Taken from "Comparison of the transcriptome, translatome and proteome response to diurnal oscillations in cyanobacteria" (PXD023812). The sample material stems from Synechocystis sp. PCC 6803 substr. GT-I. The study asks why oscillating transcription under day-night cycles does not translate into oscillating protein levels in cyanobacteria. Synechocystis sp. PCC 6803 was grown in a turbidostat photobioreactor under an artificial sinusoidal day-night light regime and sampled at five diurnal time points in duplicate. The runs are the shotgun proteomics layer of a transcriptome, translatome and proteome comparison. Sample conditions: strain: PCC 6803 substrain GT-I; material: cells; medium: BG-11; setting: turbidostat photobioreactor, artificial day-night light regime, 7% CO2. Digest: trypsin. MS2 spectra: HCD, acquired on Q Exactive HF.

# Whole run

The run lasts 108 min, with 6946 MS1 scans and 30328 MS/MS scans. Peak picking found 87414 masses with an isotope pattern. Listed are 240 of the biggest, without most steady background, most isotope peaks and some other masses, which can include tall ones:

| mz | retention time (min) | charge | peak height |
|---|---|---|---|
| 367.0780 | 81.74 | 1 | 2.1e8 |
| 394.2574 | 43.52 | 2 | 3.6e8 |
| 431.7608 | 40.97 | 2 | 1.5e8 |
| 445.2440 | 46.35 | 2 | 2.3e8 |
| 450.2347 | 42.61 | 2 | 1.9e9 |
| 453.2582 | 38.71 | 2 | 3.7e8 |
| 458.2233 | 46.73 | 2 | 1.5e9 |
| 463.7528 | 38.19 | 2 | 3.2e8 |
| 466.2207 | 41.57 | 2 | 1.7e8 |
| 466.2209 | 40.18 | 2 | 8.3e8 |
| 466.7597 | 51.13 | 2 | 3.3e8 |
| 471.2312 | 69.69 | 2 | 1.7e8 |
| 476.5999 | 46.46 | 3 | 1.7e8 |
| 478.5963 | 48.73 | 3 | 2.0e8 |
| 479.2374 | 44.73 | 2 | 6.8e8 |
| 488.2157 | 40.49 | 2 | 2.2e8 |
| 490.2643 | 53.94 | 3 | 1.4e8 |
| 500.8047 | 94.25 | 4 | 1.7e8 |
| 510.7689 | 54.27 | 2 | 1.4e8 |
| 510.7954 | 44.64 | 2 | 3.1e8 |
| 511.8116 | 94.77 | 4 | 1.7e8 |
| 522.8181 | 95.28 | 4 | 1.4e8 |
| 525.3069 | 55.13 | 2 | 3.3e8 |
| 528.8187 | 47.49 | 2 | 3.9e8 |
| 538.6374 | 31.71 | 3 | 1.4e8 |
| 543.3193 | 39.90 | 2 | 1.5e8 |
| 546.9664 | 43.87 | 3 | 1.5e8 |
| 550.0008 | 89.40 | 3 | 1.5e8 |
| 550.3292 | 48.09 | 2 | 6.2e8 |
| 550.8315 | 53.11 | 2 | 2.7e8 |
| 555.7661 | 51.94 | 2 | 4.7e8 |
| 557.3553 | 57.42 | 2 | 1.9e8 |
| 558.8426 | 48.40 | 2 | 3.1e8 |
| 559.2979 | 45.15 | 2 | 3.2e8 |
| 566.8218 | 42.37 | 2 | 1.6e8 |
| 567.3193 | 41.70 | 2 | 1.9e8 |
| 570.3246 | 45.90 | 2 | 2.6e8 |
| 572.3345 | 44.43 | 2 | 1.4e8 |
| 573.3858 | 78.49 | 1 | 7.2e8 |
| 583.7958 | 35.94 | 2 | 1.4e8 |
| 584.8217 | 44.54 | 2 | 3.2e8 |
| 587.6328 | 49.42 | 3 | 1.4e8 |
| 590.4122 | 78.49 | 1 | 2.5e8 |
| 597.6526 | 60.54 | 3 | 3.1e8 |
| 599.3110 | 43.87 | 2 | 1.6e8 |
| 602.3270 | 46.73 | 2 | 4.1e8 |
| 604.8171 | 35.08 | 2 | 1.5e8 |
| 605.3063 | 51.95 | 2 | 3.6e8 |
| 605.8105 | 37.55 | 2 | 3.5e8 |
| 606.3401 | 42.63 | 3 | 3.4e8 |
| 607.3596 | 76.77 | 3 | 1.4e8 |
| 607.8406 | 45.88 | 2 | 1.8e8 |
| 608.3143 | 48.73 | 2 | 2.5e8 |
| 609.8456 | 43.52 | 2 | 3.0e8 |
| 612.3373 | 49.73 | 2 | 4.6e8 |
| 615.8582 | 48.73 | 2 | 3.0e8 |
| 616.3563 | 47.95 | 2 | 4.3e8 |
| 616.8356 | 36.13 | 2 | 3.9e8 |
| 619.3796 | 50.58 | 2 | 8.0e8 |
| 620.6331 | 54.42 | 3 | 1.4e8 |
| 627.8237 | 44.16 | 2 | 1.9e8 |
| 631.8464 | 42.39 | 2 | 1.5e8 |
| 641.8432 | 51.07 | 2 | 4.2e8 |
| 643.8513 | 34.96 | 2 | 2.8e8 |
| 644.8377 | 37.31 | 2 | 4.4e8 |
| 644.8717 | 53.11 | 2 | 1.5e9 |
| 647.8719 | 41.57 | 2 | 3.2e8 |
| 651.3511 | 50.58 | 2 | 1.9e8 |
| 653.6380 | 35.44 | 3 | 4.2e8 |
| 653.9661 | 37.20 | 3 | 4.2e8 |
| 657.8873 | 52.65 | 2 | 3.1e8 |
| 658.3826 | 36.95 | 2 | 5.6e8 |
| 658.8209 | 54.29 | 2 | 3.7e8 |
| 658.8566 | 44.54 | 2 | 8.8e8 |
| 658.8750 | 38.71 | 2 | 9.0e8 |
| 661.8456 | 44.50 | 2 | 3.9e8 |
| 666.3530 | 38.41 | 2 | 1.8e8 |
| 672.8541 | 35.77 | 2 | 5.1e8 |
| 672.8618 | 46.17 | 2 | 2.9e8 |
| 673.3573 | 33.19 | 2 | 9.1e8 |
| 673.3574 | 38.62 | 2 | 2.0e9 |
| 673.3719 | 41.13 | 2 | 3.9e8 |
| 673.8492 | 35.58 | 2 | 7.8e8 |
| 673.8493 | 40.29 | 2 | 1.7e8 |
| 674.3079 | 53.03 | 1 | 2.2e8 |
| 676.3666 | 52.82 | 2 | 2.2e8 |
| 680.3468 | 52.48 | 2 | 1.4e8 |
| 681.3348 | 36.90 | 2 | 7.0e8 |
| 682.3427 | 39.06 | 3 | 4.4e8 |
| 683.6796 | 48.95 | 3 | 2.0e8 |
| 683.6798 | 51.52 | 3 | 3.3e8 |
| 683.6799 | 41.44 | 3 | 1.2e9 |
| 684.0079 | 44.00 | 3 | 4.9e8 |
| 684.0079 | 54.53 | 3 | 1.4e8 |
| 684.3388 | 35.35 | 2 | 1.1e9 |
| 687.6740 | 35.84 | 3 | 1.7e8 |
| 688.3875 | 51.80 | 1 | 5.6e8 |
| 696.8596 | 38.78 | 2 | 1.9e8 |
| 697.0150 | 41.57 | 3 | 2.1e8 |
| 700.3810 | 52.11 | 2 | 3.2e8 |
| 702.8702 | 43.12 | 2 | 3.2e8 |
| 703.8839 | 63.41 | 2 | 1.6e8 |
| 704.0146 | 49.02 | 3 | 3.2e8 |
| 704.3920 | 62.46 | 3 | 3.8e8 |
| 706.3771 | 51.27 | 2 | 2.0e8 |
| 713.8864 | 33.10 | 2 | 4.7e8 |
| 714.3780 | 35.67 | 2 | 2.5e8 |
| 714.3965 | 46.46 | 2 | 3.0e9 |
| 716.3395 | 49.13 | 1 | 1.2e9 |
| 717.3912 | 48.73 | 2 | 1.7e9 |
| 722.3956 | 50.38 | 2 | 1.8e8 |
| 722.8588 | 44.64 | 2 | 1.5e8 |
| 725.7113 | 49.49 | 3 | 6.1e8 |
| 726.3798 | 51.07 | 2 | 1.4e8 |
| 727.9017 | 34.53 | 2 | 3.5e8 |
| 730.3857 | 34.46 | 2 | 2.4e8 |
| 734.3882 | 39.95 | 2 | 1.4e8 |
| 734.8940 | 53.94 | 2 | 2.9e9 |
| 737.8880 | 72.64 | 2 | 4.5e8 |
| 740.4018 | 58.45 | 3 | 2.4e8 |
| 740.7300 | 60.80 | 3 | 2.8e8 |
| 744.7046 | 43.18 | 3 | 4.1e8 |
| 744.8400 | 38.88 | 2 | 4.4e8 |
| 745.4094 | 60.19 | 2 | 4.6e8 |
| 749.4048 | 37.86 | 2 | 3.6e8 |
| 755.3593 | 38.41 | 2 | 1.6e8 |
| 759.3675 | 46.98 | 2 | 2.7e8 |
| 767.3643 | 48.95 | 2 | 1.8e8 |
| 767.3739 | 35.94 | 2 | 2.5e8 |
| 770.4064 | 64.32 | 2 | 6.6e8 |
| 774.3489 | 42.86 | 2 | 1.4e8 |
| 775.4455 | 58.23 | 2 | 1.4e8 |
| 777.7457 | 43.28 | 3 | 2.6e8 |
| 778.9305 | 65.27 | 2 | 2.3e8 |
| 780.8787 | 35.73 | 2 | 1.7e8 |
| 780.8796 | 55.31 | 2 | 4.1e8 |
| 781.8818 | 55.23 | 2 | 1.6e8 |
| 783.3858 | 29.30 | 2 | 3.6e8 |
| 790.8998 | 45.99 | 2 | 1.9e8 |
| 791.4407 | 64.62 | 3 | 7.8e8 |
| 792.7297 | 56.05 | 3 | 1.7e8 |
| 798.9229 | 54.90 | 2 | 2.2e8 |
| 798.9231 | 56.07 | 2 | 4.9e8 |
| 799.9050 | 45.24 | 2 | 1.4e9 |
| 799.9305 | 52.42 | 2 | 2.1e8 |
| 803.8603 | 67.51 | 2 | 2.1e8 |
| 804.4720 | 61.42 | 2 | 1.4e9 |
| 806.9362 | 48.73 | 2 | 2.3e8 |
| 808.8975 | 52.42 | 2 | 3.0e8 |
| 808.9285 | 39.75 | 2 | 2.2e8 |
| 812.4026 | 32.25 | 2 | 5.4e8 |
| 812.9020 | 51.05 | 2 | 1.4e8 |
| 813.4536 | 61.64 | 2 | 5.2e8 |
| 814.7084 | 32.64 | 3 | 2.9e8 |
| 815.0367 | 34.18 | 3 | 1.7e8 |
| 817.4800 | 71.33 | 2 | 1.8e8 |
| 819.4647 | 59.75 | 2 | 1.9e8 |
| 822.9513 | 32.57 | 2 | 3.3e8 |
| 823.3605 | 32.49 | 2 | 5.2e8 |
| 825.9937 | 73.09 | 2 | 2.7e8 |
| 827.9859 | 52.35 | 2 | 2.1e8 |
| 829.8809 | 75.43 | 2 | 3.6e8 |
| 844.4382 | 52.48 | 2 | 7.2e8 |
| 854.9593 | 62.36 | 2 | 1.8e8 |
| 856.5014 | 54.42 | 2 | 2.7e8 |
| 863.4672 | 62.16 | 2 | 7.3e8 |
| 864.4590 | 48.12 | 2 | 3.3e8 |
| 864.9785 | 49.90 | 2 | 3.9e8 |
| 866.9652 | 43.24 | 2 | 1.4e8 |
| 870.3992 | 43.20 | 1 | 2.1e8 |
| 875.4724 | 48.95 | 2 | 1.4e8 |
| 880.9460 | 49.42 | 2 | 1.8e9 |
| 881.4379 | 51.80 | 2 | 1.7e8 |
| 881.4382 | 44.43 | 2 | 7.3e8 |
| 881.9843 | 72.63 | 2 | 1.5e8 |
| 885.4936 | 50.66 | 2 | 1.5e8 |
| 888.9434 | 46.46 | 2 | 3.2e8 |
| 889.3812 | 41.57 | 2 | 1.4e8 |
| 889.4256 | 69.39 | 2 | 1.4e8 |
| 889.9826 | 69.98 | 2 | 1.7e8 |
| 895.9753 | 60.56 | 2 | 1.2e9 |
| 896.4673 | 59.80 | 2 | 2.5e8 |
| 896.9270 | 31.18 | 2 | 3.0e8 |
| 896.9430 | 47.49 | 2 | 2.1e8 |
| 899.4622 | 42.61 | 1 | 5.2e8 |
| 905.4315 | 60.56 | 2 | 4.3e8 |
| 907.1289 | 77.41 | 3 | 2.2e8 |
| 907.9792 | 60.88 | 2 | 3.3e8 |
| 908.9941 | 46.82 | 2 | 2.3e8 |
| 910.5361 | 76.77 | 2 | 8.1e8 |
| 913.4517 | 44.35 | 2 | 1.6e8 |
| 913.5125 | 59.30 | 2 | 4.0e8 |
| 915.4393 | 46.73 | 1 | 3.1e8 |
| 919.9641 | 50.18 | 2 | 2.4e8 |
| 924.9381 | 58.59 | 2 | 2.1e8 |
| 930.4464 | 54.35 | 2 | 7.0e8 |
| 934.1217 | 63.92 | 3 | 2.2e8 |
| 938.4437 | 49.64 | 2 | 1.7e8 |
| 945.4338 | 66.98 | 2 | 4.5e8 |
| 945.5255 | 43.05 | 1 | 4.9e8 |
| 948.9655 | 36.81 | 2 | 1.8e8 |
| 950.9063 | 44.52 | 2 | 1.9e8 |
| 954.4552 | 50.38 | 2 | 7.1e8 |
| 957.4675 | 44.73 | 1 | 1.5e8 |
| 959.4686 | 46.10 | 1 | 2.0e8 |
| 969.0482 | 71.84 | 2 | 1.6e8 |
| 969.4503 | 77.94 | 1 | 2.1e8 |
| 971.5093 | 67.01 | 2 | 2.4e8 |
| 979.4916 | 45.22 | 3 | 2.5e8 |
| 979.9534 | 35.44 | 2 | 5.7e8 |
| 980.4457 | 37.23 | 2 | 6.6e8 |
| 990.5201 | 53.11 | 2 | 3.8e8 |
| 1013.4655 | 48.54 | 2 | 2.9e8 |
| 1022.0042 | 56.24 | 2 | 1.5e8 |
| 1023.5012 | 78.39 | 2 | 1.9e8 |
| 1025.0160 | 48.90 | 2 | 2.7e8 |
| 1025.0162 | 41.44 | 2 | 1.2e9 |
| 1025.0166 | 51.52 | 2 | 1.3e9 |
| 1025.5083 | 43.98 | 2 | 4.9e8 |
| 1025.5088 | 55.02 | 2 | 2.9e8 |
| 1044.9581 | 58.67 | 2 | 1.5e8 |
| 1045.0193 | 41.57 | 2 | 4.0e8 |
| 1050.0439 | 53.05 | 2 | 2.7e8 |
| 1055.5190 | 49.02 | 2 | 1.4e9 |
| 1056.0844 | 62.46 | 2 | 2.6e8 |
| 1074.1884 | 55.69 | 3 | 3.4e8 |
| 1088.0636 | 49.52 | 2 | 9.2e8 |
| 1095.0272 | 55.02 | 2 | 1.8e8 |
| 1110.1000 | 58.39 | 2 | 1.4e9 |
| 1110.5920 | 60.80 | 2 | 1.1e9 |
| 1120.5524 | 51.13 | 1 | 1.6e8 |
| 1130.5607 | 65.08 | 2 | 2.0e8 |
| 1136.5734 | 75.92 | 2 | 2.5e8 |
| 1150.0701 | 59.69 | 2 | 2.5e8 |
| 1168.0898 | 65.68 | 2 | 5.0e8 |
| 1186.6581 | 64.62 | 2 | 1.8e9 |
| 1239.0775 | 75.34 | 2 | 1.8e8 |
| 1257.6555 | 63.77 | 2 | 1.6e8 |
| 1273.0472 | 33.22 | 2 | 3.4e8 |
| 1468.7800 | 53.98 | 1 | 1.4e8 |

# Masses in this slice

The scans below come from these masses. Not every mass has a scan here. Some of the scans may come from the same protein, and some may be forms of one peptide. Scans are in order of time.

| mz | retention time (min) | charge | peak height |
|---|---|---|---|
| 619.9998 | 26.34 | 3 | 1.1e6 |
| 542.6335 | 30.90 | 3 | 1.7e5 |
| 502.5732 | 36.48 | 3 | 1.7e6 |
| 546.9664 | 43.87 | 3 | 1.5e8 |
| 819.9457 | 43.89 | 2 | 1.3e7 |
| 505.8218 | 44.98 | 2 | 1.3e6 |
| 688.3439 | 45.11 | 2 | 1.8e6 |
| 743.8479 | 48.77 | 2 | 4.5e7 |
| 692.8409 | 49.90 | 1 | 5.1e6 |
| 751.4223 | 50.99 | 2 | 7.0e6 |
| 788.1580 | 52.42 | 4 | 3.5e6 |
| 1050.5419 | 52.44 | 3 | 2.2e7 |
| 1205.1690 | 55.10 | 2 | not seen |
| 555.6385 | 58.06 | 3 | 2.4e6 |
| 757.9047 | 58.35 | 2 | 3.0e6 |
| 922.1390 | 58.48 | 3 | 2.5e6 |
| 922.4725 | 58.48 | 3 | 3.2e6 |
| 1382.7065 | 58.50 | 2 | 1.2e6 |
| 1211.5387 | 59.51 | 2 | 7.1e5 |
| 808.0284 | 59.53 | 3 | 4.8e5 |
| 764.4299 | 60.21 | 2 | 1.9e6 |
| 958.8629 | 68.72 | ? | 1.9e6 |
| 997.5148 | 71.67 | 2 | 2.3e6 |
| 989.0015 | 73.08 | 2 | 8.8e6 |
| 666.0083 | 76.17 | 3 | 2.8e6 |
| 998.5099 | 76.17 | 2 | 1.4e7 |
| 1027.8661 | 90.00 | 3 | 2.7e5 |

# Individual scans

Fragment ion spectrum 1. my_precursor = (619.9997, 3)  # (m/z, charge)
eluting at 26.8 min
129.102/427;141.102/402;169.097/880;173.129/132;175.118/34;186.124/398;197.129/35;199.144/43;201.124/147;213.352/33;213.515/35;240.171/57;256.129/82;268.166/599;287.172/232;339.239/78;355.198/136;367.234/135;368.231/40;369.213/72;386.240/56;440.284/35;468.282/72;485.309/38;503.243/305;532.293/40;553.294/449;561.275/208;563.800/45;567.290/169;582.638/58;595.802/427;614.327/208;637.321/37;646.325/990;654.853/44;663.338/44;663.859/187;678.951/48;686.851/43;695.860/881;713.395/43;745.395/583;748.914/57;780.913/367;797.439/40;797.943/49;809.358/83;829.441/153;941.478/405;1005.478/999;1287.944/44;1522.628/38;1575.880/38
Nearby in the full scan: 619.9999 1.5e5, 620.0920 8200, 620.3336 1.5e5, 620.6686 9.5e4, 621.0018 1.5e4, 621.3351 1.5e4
Top hit: ISPAVVTGKPVTM[+15.9949]GGSQGR
Probability correct: 99%
Source protein: NADP-specific glutamate dehydrogenase (gdhA, P54386)
Peak annotations:
internal PA-CO 141.102
internal PA 169.097
a2+ 173.129
y1+ 175.118
internal GK 186.124
internal PV 197.129
internal VV 199.144
b2+ 201.124
internal SPA 256.129
internal PAV 268.166
internal TGK 287.172
internal SPAV 355.198
internal PAVV 367.234
b4+ 369.213
internal VTGK 386.240
a5+ 440.284
b5+ 468.282
y10++ 503.243
y17+++ 553.294
y6+ 561.275
y12-CH4SO++ 563.800
y11++ 567.290
y12++ 595.802
parent-NH3+++ 614.327
y13-H2O++ 637.321
y13++ 646.325
y14-CH4SO++ 663.859
y14-H2O++ 686.851
y14++ 695.860
y15-CH4SO++ 713.395
y15++ 745.395
y16-CH4SO++ 748.914
y16++ 780.913
y17-CH4SO++ 797.439
y17-CH4SO++ isotope 797.943
y8+ 809.358
y17++ 829.441
y10-CH4SO+ 941.478
y10+ 1005.478

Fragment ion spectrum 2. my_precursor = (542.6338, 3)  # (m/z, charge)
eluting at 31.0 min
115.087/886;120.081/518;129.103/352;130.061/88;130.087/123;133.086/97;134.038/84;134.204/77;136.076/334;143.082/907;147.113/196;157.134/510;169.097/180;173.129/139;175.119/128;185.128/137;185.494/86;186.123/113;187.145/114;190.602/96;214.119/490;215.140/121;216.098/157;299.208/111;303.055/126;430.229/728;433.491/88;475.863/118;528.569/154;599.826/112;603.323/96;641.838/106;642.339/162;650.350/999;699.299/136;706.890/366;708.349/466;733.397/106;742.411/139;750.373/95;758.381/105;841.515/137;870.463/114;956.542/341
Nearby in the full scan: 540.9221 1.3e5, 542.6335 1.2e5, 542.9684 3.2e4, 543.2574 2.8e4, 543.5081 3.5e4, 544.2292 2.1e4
Top hit: AAAITNQDLGKLPADK
Probability correct: 99%
Source protein: Fumarate hydratase class II (fumC, Q55674)
Peak annotations:
a2+ 115.087
y1-H2O+ 129.103
y1-NH3+ 130.087
b2+ 143.082
y1+ 147.113
internal AI-CO 157.134
internal PA 169.097
internal AI 185.128
a3+ 186.123
internal IT-CO 187.145
b3+ 214.119
internal IT 215.140
internal TN 216.098
internal LGK 299.208
y4+ 430.229
y11++ 599.826
y12-NH3++ 641.838
y12-NH3++ isotope 642.339
y12++ 650.350
y13++ 706.890
y14-H2O++ 733.397
y14++ 742.411
y8+ 841.515
y9+ 956.542

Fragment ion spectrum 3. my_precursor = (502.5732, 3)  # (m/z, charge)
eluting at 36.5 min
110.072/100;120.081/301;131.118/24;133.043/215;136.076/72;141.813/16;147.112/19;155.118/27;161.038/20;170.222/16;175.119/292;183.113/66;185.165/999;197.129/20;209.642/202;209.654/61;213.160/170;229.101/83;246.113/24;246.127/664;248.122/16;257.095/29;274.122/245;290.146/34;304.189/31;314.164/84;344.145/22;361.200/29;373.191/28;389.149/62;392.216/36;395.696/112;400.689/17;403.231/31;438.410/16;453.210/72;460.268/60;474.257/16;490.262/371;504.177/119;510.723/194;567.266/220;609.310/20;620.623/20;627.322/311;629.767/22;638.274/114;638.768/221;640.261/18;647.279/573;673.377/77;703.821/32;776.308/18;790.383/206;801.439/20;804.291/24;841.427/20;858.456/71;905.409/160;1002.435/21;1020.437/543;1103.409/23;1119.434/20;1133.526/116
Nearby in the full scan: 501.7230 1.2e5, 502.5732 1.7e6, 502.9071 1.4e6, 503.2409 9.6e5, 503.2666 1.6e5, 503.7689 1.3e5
Top hit: VIC[+57.0215]LDDYHSLDR
Probability correct: 99%
Source protein: Phosphoribulokinase (prk, P37101)
Peak annotations:
H immonium 110.072
C(cam) immonium 133.043
Y immonium 136.076
y1+ 175.119
a2+ 185.165
b2+ 213.160
internal IC[+57.0215]-CO 246.127
internal IC[+57.0215] 274.122
y2+ 290.146
y5++ 314.164
internal LDD 344.145
b3+ 373.191
internal C[+57.0215]LD 389.149
y6++ 395.696
y3+ 403.231
y7++ 453.210
y4+ 490.262
internal C[+57.0215]LDD 504.177
y8++ 510.723
y9++ 567.266
y5-H2O+ 609.310
y5+ 627.322
y10-H2O++ 638.274
y10-NH3++ 638.768
y10++ 647.279
y11++ 703.821
y6+ 790.383
y7+ 905.409
y8-H2O+ 1002.435
y8+ 1020.437
y9+ 1133.526

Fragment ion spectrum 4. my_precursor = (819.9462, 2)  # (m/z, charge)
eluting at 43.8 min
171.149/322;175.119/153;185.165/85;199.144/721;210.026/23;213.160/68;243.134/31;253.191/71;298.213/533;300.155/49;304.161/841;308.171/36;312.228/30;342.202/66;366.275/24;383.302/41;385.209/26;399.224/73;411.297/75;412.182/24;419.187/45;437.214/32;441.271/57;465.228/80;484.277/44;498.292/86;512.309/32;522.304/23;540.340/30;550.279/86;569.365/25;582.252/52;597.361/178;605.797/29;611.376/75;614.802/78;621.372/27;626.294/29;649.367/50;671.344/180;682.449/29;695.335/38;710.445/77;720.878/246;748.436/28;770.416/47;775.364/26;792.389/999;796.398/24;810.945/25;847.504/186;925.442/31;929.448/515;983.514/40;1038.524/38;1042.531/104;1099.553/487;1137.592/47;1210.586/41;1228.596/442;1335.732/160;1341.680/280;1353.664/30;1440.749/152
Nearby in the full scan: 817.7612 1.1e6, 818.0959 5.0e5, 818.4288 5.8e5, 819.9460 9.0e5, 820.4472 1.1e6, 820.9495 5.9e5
Top hit: VVVIEGLHPLYDER
Probability correct: 99%
Source protein: Phosphoribulokinase (prk, P37101)
Peak annotations:
a2+ 171.149
y1+ 175.119
internal VI-CO 185.165
b2+ 199.144
internal VI 213.160
internal IE 243.134
b3+ 298.213
internal IEG 300.155
y2+ 304.161
internal GLH 308.171
internal VVI 312.228
internal VIE 342.202
a4+ 383.302
internal VIEG 399.224
b4+ 411.297
y3+ 419.187
internal EGLH 437.214
internal VVIE 441.271
y7++ 465.228
b5+ 540.340
y9++ 550.279
a6+ 569.365
y4+ 582.252
b6+ 597.361
y10-H2O++ 605.797
y10++ 614.802
y11++ 671.344
a7+ 682.449
y5+ 695.335
b7+ 710.445
y12++ 720.878
y13++ 770.416
y6-NH3+ 775.364
y6+ 792.389
parent-H2O++ 810.945
b8+ 847.504
y7+ 929.448
y8+ 1042.531
y9+ 1099.553
y10-H2O+ 1210.586
y10+ 1228.596
b12+ 1335.732
y11+ 1341.680
y12+ 1440.749

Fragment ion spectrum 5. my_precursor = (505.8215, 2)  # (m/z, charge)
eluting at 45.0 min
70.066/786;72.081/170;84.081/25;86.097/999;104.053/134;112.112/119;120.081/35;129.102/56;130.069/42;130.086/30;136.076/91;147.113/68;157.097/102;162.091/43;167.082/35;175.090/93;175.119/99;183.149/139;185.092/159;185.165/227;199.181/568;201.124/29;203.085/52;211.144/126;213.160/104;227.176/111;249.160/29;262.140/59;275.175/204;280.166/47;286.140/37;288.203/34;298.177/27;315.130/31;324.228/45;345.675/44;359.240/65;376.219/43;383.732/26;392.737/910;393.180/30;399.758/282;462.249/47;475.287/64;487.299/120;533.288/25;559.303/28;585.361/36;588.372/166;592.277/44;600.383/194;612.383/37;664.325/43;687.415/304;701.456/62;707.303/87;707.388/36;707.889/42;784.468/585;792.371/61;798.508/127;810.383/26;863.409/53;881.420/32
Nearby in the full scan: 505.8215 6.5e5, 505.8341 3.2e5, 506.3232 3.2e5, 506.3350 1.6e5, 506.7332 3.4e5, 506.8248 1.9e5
Top hit: LIPSLQALR
Probability correct: 99%
Source protein: Fumarate hydratase class II (fumC, Q55674)
Peak annotations:
P immonium 70.066
L/I immonium 86.097
internal PS-CO 157.097
internal PS-H2O 167.082
y1+ 175.119
internal IP-CO 183.149
internal PS 185.092
a2+ 199.181
internal SL 201.124
internal IP 211.144
b2+ 227.176
internal IPS-H2O 280.166
y2+ 288.203
internal IPS 298.177
b3+ 324.228
y3+ 359.240
y7-H2O++ 383.732
y7++ 392.737
y4+ 487.299
y5+ 600.383
y6+ 687.415
y7+ 784.468

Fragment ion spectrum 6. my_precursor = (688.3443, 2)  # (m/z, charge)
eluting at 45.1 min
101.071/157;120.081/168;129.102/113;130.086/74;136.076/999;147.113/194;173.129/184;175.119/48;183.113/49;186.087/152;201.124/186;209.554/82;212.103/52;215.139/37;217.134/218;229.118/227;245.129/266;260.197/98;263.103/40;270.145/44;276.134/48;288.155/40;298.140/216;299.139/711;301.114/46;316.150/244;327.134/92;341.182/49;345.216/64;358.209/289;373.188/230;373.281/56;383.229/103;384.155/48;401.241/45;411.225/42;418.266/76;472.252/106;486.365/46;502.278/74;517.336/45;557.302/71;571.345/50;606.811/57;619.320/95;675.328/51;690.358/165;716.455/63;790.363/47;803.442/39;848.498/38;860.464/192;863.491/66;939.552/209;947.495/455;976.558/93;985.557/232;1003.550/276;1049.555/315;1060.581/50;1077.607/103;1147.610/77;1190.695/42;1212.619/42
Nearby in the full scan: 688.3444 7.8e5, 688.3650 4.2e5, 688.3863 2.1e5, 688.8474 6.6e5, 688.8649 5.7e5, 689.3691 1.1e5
Top hit: YYGEM[+15.9949]TELLLK
Probability correct: 99%
Source protein: Phosphoribulokinase (prk, P37101)
Peak annotations:
y1-H2O+ 129.102
y1-NH3+ 130.086
Y immonium 136.076
y1+ 147.113
y2+ 260.197
a2+ 299.139
b2+ 327.134
y3+ 373.281
b3+ 384.155
y4+ 486.365
y10++ 606.811
y6+ 716.455
y7+ 863.491
y9-CH4SO+ 985.557
y9+ 1049.555
y10+ 1212.619

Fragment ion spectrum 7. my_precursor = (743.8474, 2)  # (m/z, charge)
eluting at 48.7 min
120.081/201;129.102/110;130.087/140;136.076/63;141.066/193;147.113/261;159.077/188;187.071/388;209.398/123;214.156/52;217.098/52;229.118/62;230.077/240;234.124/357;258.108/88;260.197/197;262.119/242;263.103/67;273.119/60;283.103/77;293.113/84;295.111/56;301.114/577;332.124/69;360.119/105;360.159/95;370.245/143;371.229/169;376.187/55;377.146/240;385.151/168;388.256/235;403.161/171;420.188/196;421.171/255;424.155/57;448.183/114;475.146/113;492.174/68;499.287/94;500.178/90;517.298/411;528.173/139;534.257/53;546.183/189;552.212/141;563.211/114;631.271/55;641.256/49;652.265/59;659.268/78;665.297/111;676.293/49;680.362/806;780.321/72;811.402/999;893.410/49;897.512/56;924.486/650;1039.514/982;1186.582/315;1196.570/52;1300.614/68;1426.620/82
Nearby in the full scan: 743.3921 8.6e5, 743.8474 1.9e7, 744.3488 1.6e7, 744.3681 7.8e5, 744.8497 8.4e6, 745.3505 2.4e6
Top hit: AN[+0.9840]NFDLMYEQIK
Probability correct: 98%
Source protein: Phosphoribulokinase (prk, P37101)
Peak annotations:
F immonium 120.081
y1-H2O+ 129.102
y1-NH3+ 130.087
Y immonium 136.076
y1+ 147.113
a2+ 159.077
b2+ 187.071
internal DL 229.118
internal N[+0.9840]N 230.077
internal NF-CO 234.124
internal EQ 258.108
y2+ 260.197
internal NF 262.119
internal FD 263.103
a3+ 273.119
b3-H2O+ 283.103
internal YE 293.113
internal MY 295.111
b3+ 301.114
internal DLM 360.159
y3-H2O+ 370.245
y3-NH3+ 371.229
internal FDL 376.187
internal N[+0.9840]NF 377.146
y3+ 388.256
internal YEQ-H2O 403.161
a4+ 420.188
internal YEQ 421.171
internal MYE 424.155
b4+ 448.183
internal N[+0.9840]NFD 492.174
y4-H2O+ 499.287
y4+ 517.298
internal YEQI 534.257
b5-NH3+ 546.183
internal MYEQ 552.212
b5+ 563.211
b6-NH3+ 659.268
b6+ 676.293
y5+ 680.362
y6+ 811.402
y7+ 924.486
y8+ 1039.514
y9+ 1186.582
y10+ 1300.614

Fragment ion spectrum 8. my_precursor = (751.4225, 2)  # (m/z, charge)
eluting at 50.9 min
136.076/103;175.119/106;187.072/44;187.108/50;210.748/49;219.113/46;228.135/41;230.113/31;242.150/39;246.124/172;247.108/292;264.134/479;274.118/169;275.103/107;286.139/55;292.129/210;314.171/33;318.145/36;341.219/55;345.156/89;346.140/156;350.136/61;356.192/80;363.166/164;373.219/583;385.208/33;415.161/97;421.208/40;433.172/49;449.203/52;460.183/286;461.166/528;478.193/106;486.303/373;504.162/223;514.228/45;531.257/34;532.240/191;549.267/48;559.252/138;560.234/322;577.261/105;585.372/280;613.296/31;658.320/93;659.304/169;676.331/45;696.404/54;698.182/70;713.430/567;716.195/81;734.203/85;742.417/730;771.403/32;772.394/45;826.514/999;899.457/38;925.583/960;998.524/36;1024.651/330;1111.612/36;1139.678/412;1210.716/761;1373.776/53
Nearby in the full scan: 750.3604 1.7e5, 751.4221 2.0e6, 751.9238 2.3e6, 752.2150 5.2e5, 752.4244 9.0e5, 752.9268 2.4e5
Top hit: QYADVVIQVLPTR
Probability correct: 99%
Source protein: Phosphoribulokinase (prk, P37101)
Peak annotations:
Y immonium 136.076
y1+ 175.119
internal AD 187.072
internal QV 228.135
internal IQ 242.150
a2+ 264.134
b2-H2O+ 274.118
b2-NH3+ 275.103
internal ADV 286.139
b2+ 292.129
internal DVV 314.171
internal VIQ 341.219
b3-H2O+ 345.156
b3-NH3+ 346.140
internal YAD 350.136
y3-NH3+ 356.192
b3+ 363.166
y3+ 373.219
internal ADVV 385.208
internal YADV 449.203
b4-H2O+ 460.183
b4-NH3+ 461.166
b4+ 478.193
y4+ 486.303
a5+ 549.267
b5-H2O+ 559.252
b5-NH3+ 560.234
b5+ 577.261
y5+ 585.372
b6-H2O+ 658.320
b6-NH3+ 659.304
b6+ 676.331
y6-NH3+ 696.404
y6+ 713.430
parent-H2O++ 742.417
b7-H2O+ 771.403
b7-NH3+ 772.394
y7+ 826.514
b8-H2O+ 899.457
y8+ 925.583
b9-H2O+ 998.524
y9+ 1024.651
b10-H2O+ 1111.612
y10+ 1139.678
y11+ 1210.716
y12+ 1373.776

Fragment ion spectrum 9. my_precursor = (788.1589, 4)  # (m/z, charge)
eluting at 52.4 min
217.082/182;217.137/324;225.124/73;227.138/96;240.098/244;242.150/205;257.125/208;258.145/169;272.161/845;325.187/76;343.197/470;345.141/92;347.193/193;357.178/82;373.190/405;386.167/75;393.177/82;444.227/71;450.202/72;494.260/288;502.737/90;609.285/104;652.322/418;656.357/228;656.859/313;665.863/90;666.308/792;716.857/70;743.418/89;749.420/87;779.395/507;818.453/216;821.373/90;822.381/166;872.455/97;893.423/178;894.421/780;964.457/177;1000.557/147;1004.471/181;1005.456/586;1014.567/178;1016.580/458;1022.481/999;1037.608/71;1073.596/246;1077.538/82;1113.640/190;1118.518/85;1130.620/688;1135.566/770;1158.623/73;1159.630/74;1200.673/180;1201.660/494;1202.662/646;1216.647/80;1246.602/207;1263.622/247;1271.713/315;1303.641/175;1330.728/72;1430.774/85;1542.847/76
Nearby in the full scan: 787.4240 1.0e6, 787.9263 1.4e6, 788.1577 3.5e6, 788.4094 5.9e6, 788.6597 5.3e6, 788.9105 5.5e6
Top hit: SAIAYGVRPVVGTTGLSEQQIQDLGDFAEK
Probability correct: 99%
Source protein: 4-hydroxy-tetrahydrodipicolinate reductase (dapB, P72642)
Peak annotations:
internal SE 217.082
internal QI 242.150
internal QQ 257.125
y2-H2O+ 258.145
b3+ 272.161
b4-H2O+ 325.187
b4+ 343.197
internal SEQ 345.141
y3+ 347.193
internal IQD 357.178
internal EQQ 386.167
y4+ 494.260
y9-H2O++ 502.737
y5+ 609.285
y6+ 666.308
y7+ 779.395
b8+ 818.453
y8+ 894.421
y9-H2O+ 1004.471
y9-NH3+ 1005.456
b10+ 1014.567
y9+ 1022.481
b11+ 1113.640
y10+ 1135.566
y11-NH3+ 1246.602
y11+ 1263.622
b13+ 1271.713
Apparently also in the isolation window: MLQAGGPGLLFENVK [z=2] - b3+ 373.190, b4+ 444.227, y6+ 749.420, y9+ 1016.580, y10+ 1073.596, y11+ 1130.620, y12+ 1201.660

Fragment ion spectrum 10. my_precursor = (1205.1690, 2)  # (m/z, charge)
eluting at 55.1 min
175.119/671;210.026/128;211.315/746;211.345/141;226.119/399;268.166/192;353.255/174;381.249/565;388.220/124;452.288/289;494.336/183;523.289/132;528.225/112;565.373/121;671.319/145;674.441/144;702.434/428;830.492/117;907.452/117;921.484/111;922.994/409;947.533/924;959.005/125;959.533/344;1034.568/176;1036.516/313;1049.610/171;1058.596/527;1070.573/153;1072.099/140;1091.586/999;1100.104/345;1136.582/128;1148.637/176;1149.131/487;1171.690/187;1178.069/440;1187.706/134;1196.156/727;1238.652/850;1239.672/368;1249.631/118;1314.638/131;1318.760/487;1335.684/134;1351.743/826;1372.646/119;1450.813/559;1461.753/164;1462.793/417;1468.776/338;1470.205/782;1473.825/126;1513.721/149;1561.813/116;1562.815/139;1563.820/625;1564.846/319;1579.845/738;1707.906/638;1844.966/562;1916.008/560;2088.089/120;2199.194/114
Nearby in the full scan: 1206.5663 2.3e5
Top hit: LPGLIAHQEVLFGSPGQLYTIR
Probability correct: 99%
Source protein: 4-hydroxy-tetrahydrodipicolinate reductase (dapB, P72642)
Peak annotations:
y1+ 175.119
b3+ 268.166
a4+ 353.255
b4+ 381.249
internal PGLIA 452.288
b5+ 494.336
b6+ 565.373
a7+ 674.441
b7+ 702.434
b8+ 830.492
y16++ 922.994
y8+ 947.533
b9+ 959.533
y9+ 1034.568
b10+ 1058.596
y10+ 1091.586
y20++ 1100.104
y21++ 1148.637
b11+ 1171.690
parent-H2O++ 1196.156
y11+ 1238.652
b12+ 1318.760
y12+ 1351.743
y13+ 1450.813
b14+ 1462.793
y14-NH3+ 1562.815
y14+ 1579.845
y15+ 1707.906
y16+ 1844.966
y17+ 1916.008
y20+ 2199.194

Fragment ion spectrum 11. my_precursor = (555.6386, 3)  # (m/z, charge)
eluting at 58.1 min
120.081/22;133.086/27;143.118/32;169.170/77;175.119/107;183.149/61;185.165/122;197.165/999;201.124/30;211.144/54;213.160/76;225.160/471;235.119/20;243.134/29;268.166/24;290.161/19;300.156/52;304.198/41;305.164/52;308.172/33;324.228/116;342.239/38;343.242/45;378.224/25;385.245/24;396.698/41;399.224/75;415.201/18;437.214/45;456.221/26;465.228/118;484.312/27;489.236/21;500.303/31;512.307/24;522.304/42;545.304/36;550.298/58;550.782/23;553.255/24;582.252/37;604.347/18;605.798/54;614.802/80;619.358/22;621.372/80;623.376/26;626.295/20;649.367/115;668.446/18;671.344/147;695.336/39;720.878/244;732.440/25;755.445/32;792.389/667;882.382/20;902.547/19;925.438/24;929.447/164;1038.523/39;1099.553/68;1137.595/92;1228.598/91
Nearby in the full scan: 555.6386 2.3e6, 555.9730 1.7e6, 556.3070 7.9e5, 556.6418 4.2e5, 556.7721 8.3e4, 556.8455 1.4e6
Compared with scan 4, the neutral mass is about 26.02 Da heavier. The peaks in common include that scan's y6+, y7+, y7++, y9+, y10+, y10++, y11++ and y12++. Shifted by that mass: scan 4's b2+ to 225.160, b3+ to 324.228, b6+ to 623.376.
Top hit: [+26.0157]-VVVIEGLHPLYDER
Probability correct: 80%
Source protein: Phosphoribulokinase (prk, P37101), if the peptide is right
Peak annotations:
y1+ 175.119
internal PL-CO 183.149
internal VI-CO 185.165
a2+ 197.165
internal PL 211.144
internal VI 213.160
b2+ 225.160
internal HP 235.119
internal IE 243.134
internal IEG 300.156
internal GLH 308.172
b3+ 324.228
y6++ 396.698
internal VIEG 399.224
internal EGLH 437.214
y7-H2O++ 456.221
y7++ 465.228
internal PLYD 489.236
y4+ 582.252
y10-H2O++ 605.798
y10++ 614.802
b6+ 623.376
y11++ 671.344
y5+ 695.336
y12++ 720.878
y6+ 792.389
y7+ 929.447
y9+ 1099.553
y10+ 1228.598

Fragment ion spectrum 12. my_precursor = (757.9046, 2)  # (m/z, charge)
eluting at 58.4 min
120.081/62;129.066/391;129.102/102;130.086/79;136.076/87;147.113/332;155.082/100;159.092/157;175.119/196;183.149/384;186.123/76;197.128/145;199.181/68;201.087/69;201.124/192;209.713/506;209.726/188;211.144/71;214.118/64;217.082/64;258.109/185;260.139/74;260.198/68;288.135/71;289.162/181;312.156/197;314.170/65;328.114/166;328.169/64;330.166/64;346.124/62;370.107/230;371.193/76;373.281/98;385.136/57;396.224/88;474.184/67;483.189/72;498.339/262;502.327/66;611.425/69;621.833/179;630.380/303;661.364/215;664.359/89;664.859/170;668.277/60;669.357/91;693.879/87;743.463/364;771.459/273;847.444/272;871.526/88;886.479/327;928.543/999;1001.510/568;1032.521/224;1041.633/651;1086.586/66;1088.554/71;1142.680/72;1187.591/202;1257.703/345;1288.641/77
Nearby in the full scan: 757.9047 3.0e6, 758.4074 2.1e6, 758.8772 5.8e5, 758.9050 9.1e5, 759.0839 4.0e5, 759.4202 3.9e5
Top hit: GAEN[+0.9840]TLGQIQELLK
Probability correct: 99%
Source protein: Slr1505 protein (slr1505, P73943)
Peak annotations:
b2+ 129.066
y1-H2O+ 129.102
y1-NH3+ 130.086
y1+ 147.113
b3+ 258.109
y2+ 260.198
internal N[+0.9840]TL-H2O 312.156
internal EN[+0.9840]T-H2O 328.114
internal N[+0.9840]TL 330.166
internal EN[+0.9840]T 346.124
internal IQE 371.193
y3+ 373.281
b5+ 474.184
y4+ 502.327
y5+ 630.380
y12++ 693.879
y6+ 743.463
y7+ 871.526
y8+ 928.543
y9+ 1041.633
y10+ 1142.680
y11+ 1257.703

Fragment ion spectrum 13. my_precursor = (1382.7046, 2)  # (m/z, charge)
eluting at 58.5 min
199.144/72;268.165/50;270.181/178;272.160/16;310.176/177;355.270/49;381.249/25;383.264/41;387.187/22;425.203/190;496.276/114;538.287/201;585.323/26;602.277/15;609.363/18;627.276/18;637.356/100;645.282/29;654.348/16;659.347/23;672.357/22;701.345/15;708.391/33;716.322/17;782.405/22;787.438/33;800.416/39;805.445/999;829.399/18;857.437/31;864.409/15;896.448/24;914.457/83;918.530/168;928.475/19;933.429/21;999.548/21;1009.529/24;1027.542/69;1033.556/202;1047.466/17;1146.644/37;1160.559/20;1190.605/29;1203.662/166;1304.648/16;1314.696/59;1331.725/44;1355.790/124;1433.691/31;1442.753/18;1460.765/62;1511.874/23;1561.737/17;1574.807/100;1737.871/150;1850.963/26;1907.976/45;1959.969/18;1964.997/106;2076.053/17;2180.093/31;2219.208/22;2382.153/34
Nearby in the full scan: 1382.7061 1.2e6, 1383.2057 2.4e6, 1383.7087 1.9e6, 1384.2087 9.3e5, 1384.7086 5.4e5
Top hit: VVAISDSQGGIYNEQGIDIPAVIDYK
Probability correct: 99%
Source protein: NADP-specific glutamate dehydrogenase (gdhA, P54386)
Peak annotations:
b2+ 199.144
internal PAV 268.165
b3+ 270.181
internal AIS 272.160
y2+ 310.176
a4+ 355.270
internal IPAV 381.249
b4+ 383.264
internal AISD 387.187
y3+ 425.203
internal PAVID 496.276
y4+ 538.287
b6+ 585.323
y5+ 637.356
b7-H2O+ 654.348
b7+ 672.357
y6+ 708.391
b8-H2O+ 782.405
y7-H2O+ 787.438
b8+ 800.416
y7+ 805.445
b9+ 857.437
b10-H2O+ 896.448
b10+ 914.457
y8+ 918.530
a11+ 999.548
b11-H2O+ 1009.529
b11+ 1027.542
y9+ 1033.556
y10+ 1146.644
b12+ 1190.605
y11+ 1203.662
b13+ 1304.648
y12-NH3+ 1314.696
y12+ 1331.725
b14+ 1433.691
y13-H2O+ 1442.753
y13+ 1460.765
b15+ 1561.737
y14+ 1574.807
y15+ 1737.871
y16+ 1850.963
y17+ 1907.976
b19+ 1959.969
y18+ 1964.997
y20+ 2180.093
y22+ 2382.153

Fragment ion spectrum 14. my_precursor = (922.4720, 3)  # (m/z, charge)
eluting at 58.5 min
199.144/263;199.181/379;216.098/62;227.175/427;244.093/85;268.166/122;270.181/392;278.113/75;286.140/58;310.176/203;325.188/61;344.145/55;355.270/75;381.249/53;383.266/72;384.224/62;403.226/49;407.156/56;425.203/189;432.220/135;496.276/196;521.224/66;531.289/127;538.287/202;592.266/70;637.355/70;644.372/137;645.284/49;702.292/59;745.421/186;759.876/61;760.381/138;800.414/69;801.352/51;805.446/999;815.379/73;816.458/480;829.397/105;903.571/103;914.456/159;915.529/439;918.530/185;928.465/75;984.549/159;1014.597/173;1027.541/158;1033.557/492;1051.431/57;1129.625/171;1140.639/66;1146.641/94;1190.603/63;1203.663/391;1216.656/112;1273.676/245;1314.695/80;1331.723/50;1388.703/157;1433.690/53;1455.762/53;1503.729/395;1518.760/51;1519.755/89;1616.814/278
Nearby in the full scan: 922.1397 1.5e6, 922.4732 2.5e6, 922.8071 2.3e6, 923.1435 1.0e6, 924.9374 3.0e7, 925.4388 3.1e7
Top hit: VVAISDSQGGIYNEQGIDIPAVIDYK with an M+1 precursor
Probability correct: 98%
Source protein: NADP-specific glutamate dehydrogenase (gdhA, P54386)
Peak annotations:
b2+ 199.144
internal SQ 216.098
internal NE 244.093
internal PAV 268.166
b3+ 270.181
internal YN 278.113
internal GID 286.140
y2+ 310.176
a4+ 355.270
internal IPAV 381.249
b4+ 383.266
y7++ 403.226
internal YNE 407.156
y3+ 425.203
internal PAVID 496.276
y4+ 538.287
y5+ 637.355
b8+ 800.414
y7+ 805.446
b10+ 914.456
y8+ 918.530
b11+ 1027.541
y9+ 1033.557
y10+ 1146.641
b12+ 1190.603
y11+ 1203.663
y12-NH3+ 1314.695
y12+ 1331.723
b14+ 1433.690

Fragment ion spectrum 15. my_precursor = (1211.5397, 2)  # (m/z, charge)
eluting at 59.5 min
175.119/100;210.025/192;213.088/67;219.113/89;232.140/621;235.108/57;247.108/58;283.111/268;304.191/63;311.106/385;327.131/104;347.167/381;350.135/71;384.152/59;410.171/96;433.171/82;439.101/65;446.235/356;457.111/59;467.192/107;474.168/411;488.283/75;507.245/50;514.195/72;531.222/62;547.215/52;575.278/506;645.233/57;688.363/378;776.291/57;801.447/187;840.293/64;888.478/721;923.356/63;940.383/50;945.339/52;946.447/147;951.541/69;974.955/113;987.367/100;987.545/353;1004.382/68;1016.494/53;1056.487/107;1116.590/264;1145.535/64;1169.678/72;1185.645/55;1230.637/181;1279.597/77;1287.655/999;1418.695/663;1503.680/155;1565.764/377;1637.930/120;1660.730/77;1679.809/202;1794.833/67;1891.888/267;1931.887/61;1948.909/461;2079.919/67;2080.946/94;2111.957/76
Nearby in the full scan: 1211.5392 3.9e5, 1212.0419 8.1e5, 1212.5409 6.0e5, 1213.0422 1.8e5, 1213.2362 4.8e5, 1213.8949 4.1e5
Top hit: M[+15.9949]YYGPDNFMGNEVSLLEVDGR
Probability correct: 99%
Source protein: Phosphoribulokinase (prk, P37101)
Peak annotations:
y1+ 175.119
internal PD 213.088
y2+ 232.140
b2-CH4SO+ 247.108
a2+ 283.111
b2+ 311.106
internal PDN 327.131
y3+ 347.167
internal GPDN 384.152
b3-CH4SO+ 410.171
internal YGPD 433.171
y4+ 446.235
b4-CH4SO+ 467.192
b3+ 474.168
y5+ 575.278
y6+ 688.363
y7+ 801.447
b7-NH3+ 840.293
y8+ 888.478
b8-CH4SO+ 940.383
y17++ 946.447
y18++ 974.955
y9+ 987.545
b8+ 1004.382
y19++ 1056.487
y10+ 1116.590
y11+ 1230.637
y12+ 1287.655
y13+ 1418.695
y14+ 1565.764
y15+ 1679.809
y16+ 1794.833
y17+ 1891.888
y18-NH3+ 1931.887
y18+ 1948.909
y19+ 2111.957

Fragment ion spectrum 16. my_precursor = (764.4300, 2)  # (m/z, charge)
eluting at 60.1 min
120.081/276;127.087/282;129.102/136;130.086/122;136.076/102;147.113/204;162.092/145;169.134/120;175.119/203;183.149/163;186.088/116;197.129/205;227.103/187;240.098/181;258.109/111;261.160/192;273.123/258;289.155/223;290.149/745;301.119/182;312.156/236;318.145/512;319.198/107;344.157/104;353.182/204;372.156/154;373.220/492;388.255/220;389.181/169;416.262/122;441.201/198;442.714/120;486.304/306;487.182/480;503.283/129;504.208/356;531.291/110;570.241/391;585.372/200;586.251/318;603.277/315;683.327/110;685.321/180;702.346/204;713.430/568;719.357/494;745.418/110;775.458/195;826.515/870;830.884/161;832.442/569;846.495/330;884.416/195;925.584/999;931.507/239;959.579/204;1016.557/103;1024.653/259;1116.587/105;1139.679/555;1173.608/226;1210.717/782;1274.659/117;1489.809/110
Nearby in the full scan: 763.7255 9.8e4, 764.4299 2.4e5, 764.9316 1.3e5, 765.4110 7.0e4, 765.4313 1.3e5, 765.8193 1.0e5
Relative to scan 8, this peptide measures about 26.01 Da heavier. Recurring here: scan 8's y4+, y5+, y6+, y7+, y8+, y9+, y10+ and y11+. Shifted by that mass: scan 8's b2+ to 318.145, b3+ to 389.181, b4+ to 504.208, b5+ to 603.277, b6+ to 702.346.
Top hit: [+26.0157]-QYADVVIQVLPTR
Probability correct: 60%
Source protein: Phosphoribulokinase (prk, P37101), if the peptide is right
Peak annotations:
a1+ 127.087
Y immonium 136.076
y1+ 175.119
a2+ 290.149
b2-NH3+ 301.119
b2+ 318.145
b3-NH3+ 372.156
y3+ 373.220
b3+ 389.181
y4+ 486.304
b4-NH3+ 487.182
b4+ 504.208
y5+ 585.372
b5-NH3+ 586.251
b5+ 603.277
b6-NH3+ 685.321
b6+ 702.346
y6+ 713.430
y7+ 826.515
y8+ 925.584
y9+ 1024.653
y10+ 1139.679
y11+ 1210.717

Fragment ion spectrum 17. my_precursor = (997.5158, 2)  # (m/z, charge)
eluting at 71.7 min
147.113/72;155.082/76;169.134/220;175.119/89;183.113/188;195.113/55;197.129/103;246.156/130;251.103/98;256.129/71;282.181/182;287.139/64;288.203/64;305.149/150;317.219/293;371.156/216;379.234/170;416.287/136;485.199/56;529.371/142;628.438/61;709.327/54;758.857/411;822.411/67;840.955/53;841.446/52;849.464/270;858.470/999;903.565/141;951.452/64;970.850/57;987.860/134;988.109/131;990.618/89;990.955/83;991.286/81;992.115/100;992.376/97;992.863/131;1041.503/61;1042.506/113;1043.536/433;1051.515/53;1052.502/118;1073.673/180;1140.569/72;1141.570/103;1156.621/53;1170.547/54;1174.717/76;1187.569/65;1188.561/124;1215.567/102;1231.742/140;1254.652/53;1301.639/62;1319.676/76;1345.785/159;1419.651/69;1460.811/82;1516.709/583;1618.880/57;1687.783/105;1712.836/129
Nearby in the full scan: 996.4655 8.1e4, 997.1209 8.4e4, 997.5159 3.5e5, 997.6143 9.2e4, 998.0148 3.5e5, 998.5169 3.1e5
Top hit: DYPGTDNGTGLFQVLVGLK
Probability correct: 99%
Source protein: Phosphoribulokinase (prk, P37101)
Peak annotations:
y1+ 147.113
a2+ 251.103
internal PGT 256.129
y3+ 317.219
internal PGTD 371.156
y4+ 416.287
internal PGTDN 485.199
y5+ 529.371
y6+ 628.438
y17-H2O++ 849.464
y17++ 858.470
y8+ 903.565
y10+ 1073.673
y11+ 1174.717
y12+ 1231.742
y13+ 1345.785
y14+ 1460.811
y16+ 1618.880

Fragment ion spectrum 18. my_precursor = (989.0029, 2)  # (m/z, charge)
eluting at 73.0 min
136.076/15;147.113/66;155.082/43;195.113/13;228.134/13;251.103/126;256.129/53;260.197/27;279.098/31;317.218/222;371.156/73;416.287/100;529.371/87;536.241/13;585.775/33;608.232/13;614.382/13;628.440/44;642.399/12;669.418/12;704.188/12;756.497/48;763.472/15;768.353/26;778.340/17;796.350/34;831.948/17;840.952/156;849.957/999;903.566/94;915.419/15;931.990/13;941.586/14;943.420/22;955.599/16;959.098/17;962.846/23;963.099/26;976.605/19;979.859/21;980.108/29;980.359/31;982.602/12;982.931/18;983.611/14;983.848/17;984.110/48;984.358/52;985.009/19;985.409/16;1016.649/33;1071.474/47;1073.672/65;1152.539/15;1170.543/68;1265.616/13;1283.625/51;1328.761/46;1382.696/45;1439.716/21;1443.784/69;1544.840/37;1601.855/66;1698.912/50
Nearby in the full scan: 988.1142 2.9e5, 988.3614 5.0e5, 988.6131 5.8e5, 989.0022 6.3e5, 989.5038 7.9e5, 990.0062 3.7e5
Relative to scan 17, this peptide measures about 17.03 Da lighter. The peaks in common include scan 17's y1+, y3+, y4+, y5+, y6+, y8+ and y10+. Moved by the same mass, divided by the ion's charge: that scan's y13+ to 1328.761, y14+ to 1443.784, y16+ to 1601.855, y17++ to 849.957.
Top hit: DYPGTDN[-17.0265]GTGLFQVLVGLK
Probability correct: 70%
Source protein: Phosphoribulokinase (prk, P37101), if the peptide is right
Peak annotations:
Y immonium 136.076
y1+ 147.113
internal PG 155.082
internal QV 228.134
a2+ 251.103
internal PGT 256.129
y2+ 260.197
b2+ 279.098
y3+ 317.218
internal PGTD 371.156
y4+ 416.287
y5+ 529.371
y6+ 628.440
y7+ 756.497
y17-H2O++ 840.952
y17++ 849.957
y8+ 903.566
y9+ 1016.649
y10+ 1073.672
y13+ 1328.761
y14+ 1443.784
y15+ 1544.840
y16+ 1601.855
y17+ 1698.912

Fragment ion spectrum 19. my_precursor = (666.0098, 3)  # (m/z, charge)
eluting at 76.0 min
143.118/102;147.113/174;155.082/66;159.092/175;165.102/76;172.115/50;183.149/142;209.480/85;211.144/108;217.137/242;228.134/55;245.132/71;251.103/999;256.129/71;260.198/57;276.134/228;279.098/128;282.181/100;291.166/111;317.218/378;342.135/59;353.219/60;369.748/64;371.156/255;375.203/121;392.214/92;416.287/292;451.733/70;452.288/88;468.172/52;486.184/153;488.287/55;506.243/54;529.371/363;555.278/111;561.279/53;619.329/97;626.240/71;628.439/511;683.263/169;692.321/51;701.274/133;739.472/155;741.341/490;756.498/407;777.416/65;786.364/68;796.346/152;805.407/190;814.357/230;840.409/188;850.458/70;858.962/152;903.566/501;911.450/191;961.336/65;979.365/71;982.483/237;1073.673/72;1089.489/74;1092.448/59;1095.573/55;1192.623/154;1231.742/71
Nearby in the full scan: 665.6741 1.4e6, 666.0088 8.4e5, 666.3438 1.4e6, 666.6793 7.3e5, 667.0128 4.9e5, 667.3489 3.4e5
Top hit: DYPGTDN[+0.9840]GTGLFQVLVGLK with an M+1 precursor
Probability correct: 90%
Source protein: Phosphoribulokinase (prk, P37101)
Peak annotations:
y1+ 147.113
internal PG 155.082
internal QV 228.134
a2+ 251.103
internal PGT 256.129
y2+ 260.198
internal FQ 276.134
b2+ 279.098
y3+ 317.218
internal PGTD 371.156
internal FQV 375.203
y4+ 416.287
y8++ 452.288
internal PGTDN[+0.9840] 486.184
internal LFQV 488.287
y5+ 529.371
y6+ 628.439
y7-NH3+ 739.472
y7+ 756.498
y17++ 858.962
y8+ 903.566
b10+ 979.365
y10+ 1073.673
b11+ 1092.448
y12+ 1231.742

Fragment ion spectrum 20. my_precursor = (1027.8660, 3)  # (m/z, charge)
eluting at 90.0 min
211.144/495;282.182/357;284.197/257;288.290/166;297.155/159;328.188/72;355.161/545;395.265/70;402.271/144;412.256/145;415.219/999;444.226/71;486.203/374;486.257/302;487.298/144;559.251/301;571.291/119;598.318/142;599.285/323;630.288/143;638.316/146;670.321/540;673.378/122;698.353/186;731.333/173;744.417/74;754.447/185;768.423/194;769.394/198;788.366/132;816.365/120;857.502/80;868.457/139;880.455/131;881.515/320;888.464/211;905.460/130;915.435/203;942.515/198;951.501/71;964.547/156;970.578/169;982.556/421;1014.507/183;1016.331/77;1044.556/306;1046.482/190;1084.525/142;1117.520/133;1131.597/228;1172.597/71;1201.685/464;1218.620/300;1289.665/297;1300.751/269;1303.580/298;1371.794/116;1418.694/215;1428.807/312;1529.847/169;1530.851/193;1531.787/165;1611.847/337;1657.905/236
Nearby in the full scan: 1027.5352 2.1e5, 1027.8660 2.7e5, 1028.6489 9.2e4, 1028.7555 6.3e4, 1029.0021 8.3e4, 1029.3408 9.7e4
Top hit: QAAVDLGLLTPAQFDAWVVPEQMIAPIAD with an M+2 precursor
Probability correct: 90%
Source protein: Fumarate hydratase class II (fumC, Q55674)
Peak annotations:
internal IAP 282.182
internal LGL 284.197
internal PAQ 297.155
internal VDL 328.188
internal PEQ 355.161
internal IAPI 395.265
y4+ 415.219
internal PAQF 444.226
internal PEQM 486.203
y5+ 486.257
internal PAQFD 559.251
b6+ 598.318
internal PEQMI 599.285
internal PAQFDA 630.288
b7-NH3+ 638.316
internal PEQMIA 670.321
b8+ 768.423
b9+ 881.515
b10-H2O+ 964.547
b10+ 982.556
y10+ 1084.525
b16+ 1611.847

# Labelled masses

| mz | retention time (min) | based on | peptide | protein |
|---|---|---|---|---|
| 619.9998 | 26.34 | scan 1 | ISPAVVTGKPVTM[+15.9949]GGSQGR | gdhA |
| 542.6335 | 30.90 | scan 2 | AAAITNQDLGKLPADK | fumC |
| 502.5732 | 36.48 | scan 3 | VIC[+57.0215]LDDYHSLDR | prk |
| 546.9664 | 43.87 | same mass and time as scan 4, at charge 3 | VVVIEGLHPLYDER | prk |
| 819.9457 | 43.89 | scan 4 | VVVIEGLHPLYDER | prk |
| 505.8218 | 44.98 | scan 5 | LIPSLQALR | fumC |
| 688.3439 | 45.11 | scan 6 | YYGEM[+15.9949]TELLLK | prk |
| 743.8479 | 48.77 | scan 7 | AN[+0.9840]NFDLMYEQIK | prk |
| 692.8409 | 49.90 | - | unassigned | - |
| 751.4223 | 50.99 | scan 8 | QYADVVIQVLPTR | prk |
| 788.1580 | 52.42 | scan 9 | SAIAYGVRPVVGTTGLSEQQIQDLGDFAEK | dapB |
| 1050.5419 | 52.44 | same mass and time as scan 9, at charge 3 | SAIAYGVRPVVGTTGLSEQQIQDLGDFAEK | dapB |
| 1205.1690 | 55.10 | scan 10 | LPGLIAHQEVLFGSPGQLYTIR | dapB |
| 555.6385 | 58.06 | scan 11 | [+26.0157]-VVVIEGLHPLYDER (uncertain) | prk, if the peptide is right |
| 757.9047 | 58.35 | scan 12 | GAEN[+0.9840]TLGQIQELLK | Slr1505 protein (P73943) |
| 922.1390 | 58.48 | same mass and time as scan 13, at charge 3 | VVAISDSQGGIYNEQGIDIPAVIDYK | gdhA |
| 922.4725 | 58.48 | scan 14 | VVAISDSQGGIYNEQGIDIPAVIDYK with an M+1 precursor | gdhA |
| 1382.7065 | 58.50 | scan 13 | VVAISDSQGGIYNEQGIDIPAVIDYK | gdhA |
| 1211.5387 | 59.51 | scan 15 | M[+15.9949]YYGPDNFMGNEVSLLEVDGR | prk |
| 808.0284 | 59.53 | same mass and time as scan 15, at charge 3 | M[+15.9949]YYGPDNFMGNEVSLLEVDGR | prk |
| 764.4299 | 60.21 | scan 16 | [+26.0157]-QYADVVIQVLPTR (uncertain) | prk, if the peptide is right |
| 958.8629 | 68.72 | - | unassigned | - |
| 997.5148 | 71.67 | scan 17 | DYPGTDNGTGLFQVLVGLK | prk |
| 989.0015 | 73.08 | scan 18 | DYPGTDN[-17.0265]GTGLFQVLVGLK (uncertain) | prk, if the peptide is right |
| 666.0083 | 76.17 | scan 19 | DYPGTDN[+0.9840]GTGLFQVLVGLK with an M+1 precursor | prk |
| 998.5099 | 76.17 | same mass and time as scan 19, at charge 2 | DYPGTDN[+0.9840]GTGLFQVLVGLK with an M+1 precursor | prk |
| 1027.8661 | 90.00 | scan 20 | QAAVDLGLLTPAQFDAWVVPEQMIAPIAD with an M+2 precursor | fumC |

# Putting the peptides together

- Scans 1, 13 and 14: 2 peptides of NADP-specific glutamate dehydrogenase (gdhA, P54386). These scans cover residues 166-184 and 235-260 of its 428 residues.
- Scans 2, 5 and 20: 3 peptides of Fumarate hydratase class II (fumC, Q55674). These scans cover residues 55-70, 161-169 and 438-466 of its 466 residues.
- Scans 3, 4, 6, 7, 8, 15, 17 and 19: 7 peptides of Phosphoribulokinase (prk, P37101). These scans cover residues 39-50, 65-76, 107-120, 177-189, 242-262, 283-293 and 296-314 of its 332 residues. Scans 11, 16 and 18 may belong here too.
- Scans 9 and 10: 2 peptides of 4-hydroxy-tetrahydrodipicolinate reductase (dapB, P72642). These scans cover residues 97-126 and 220-241 of its 275 residues.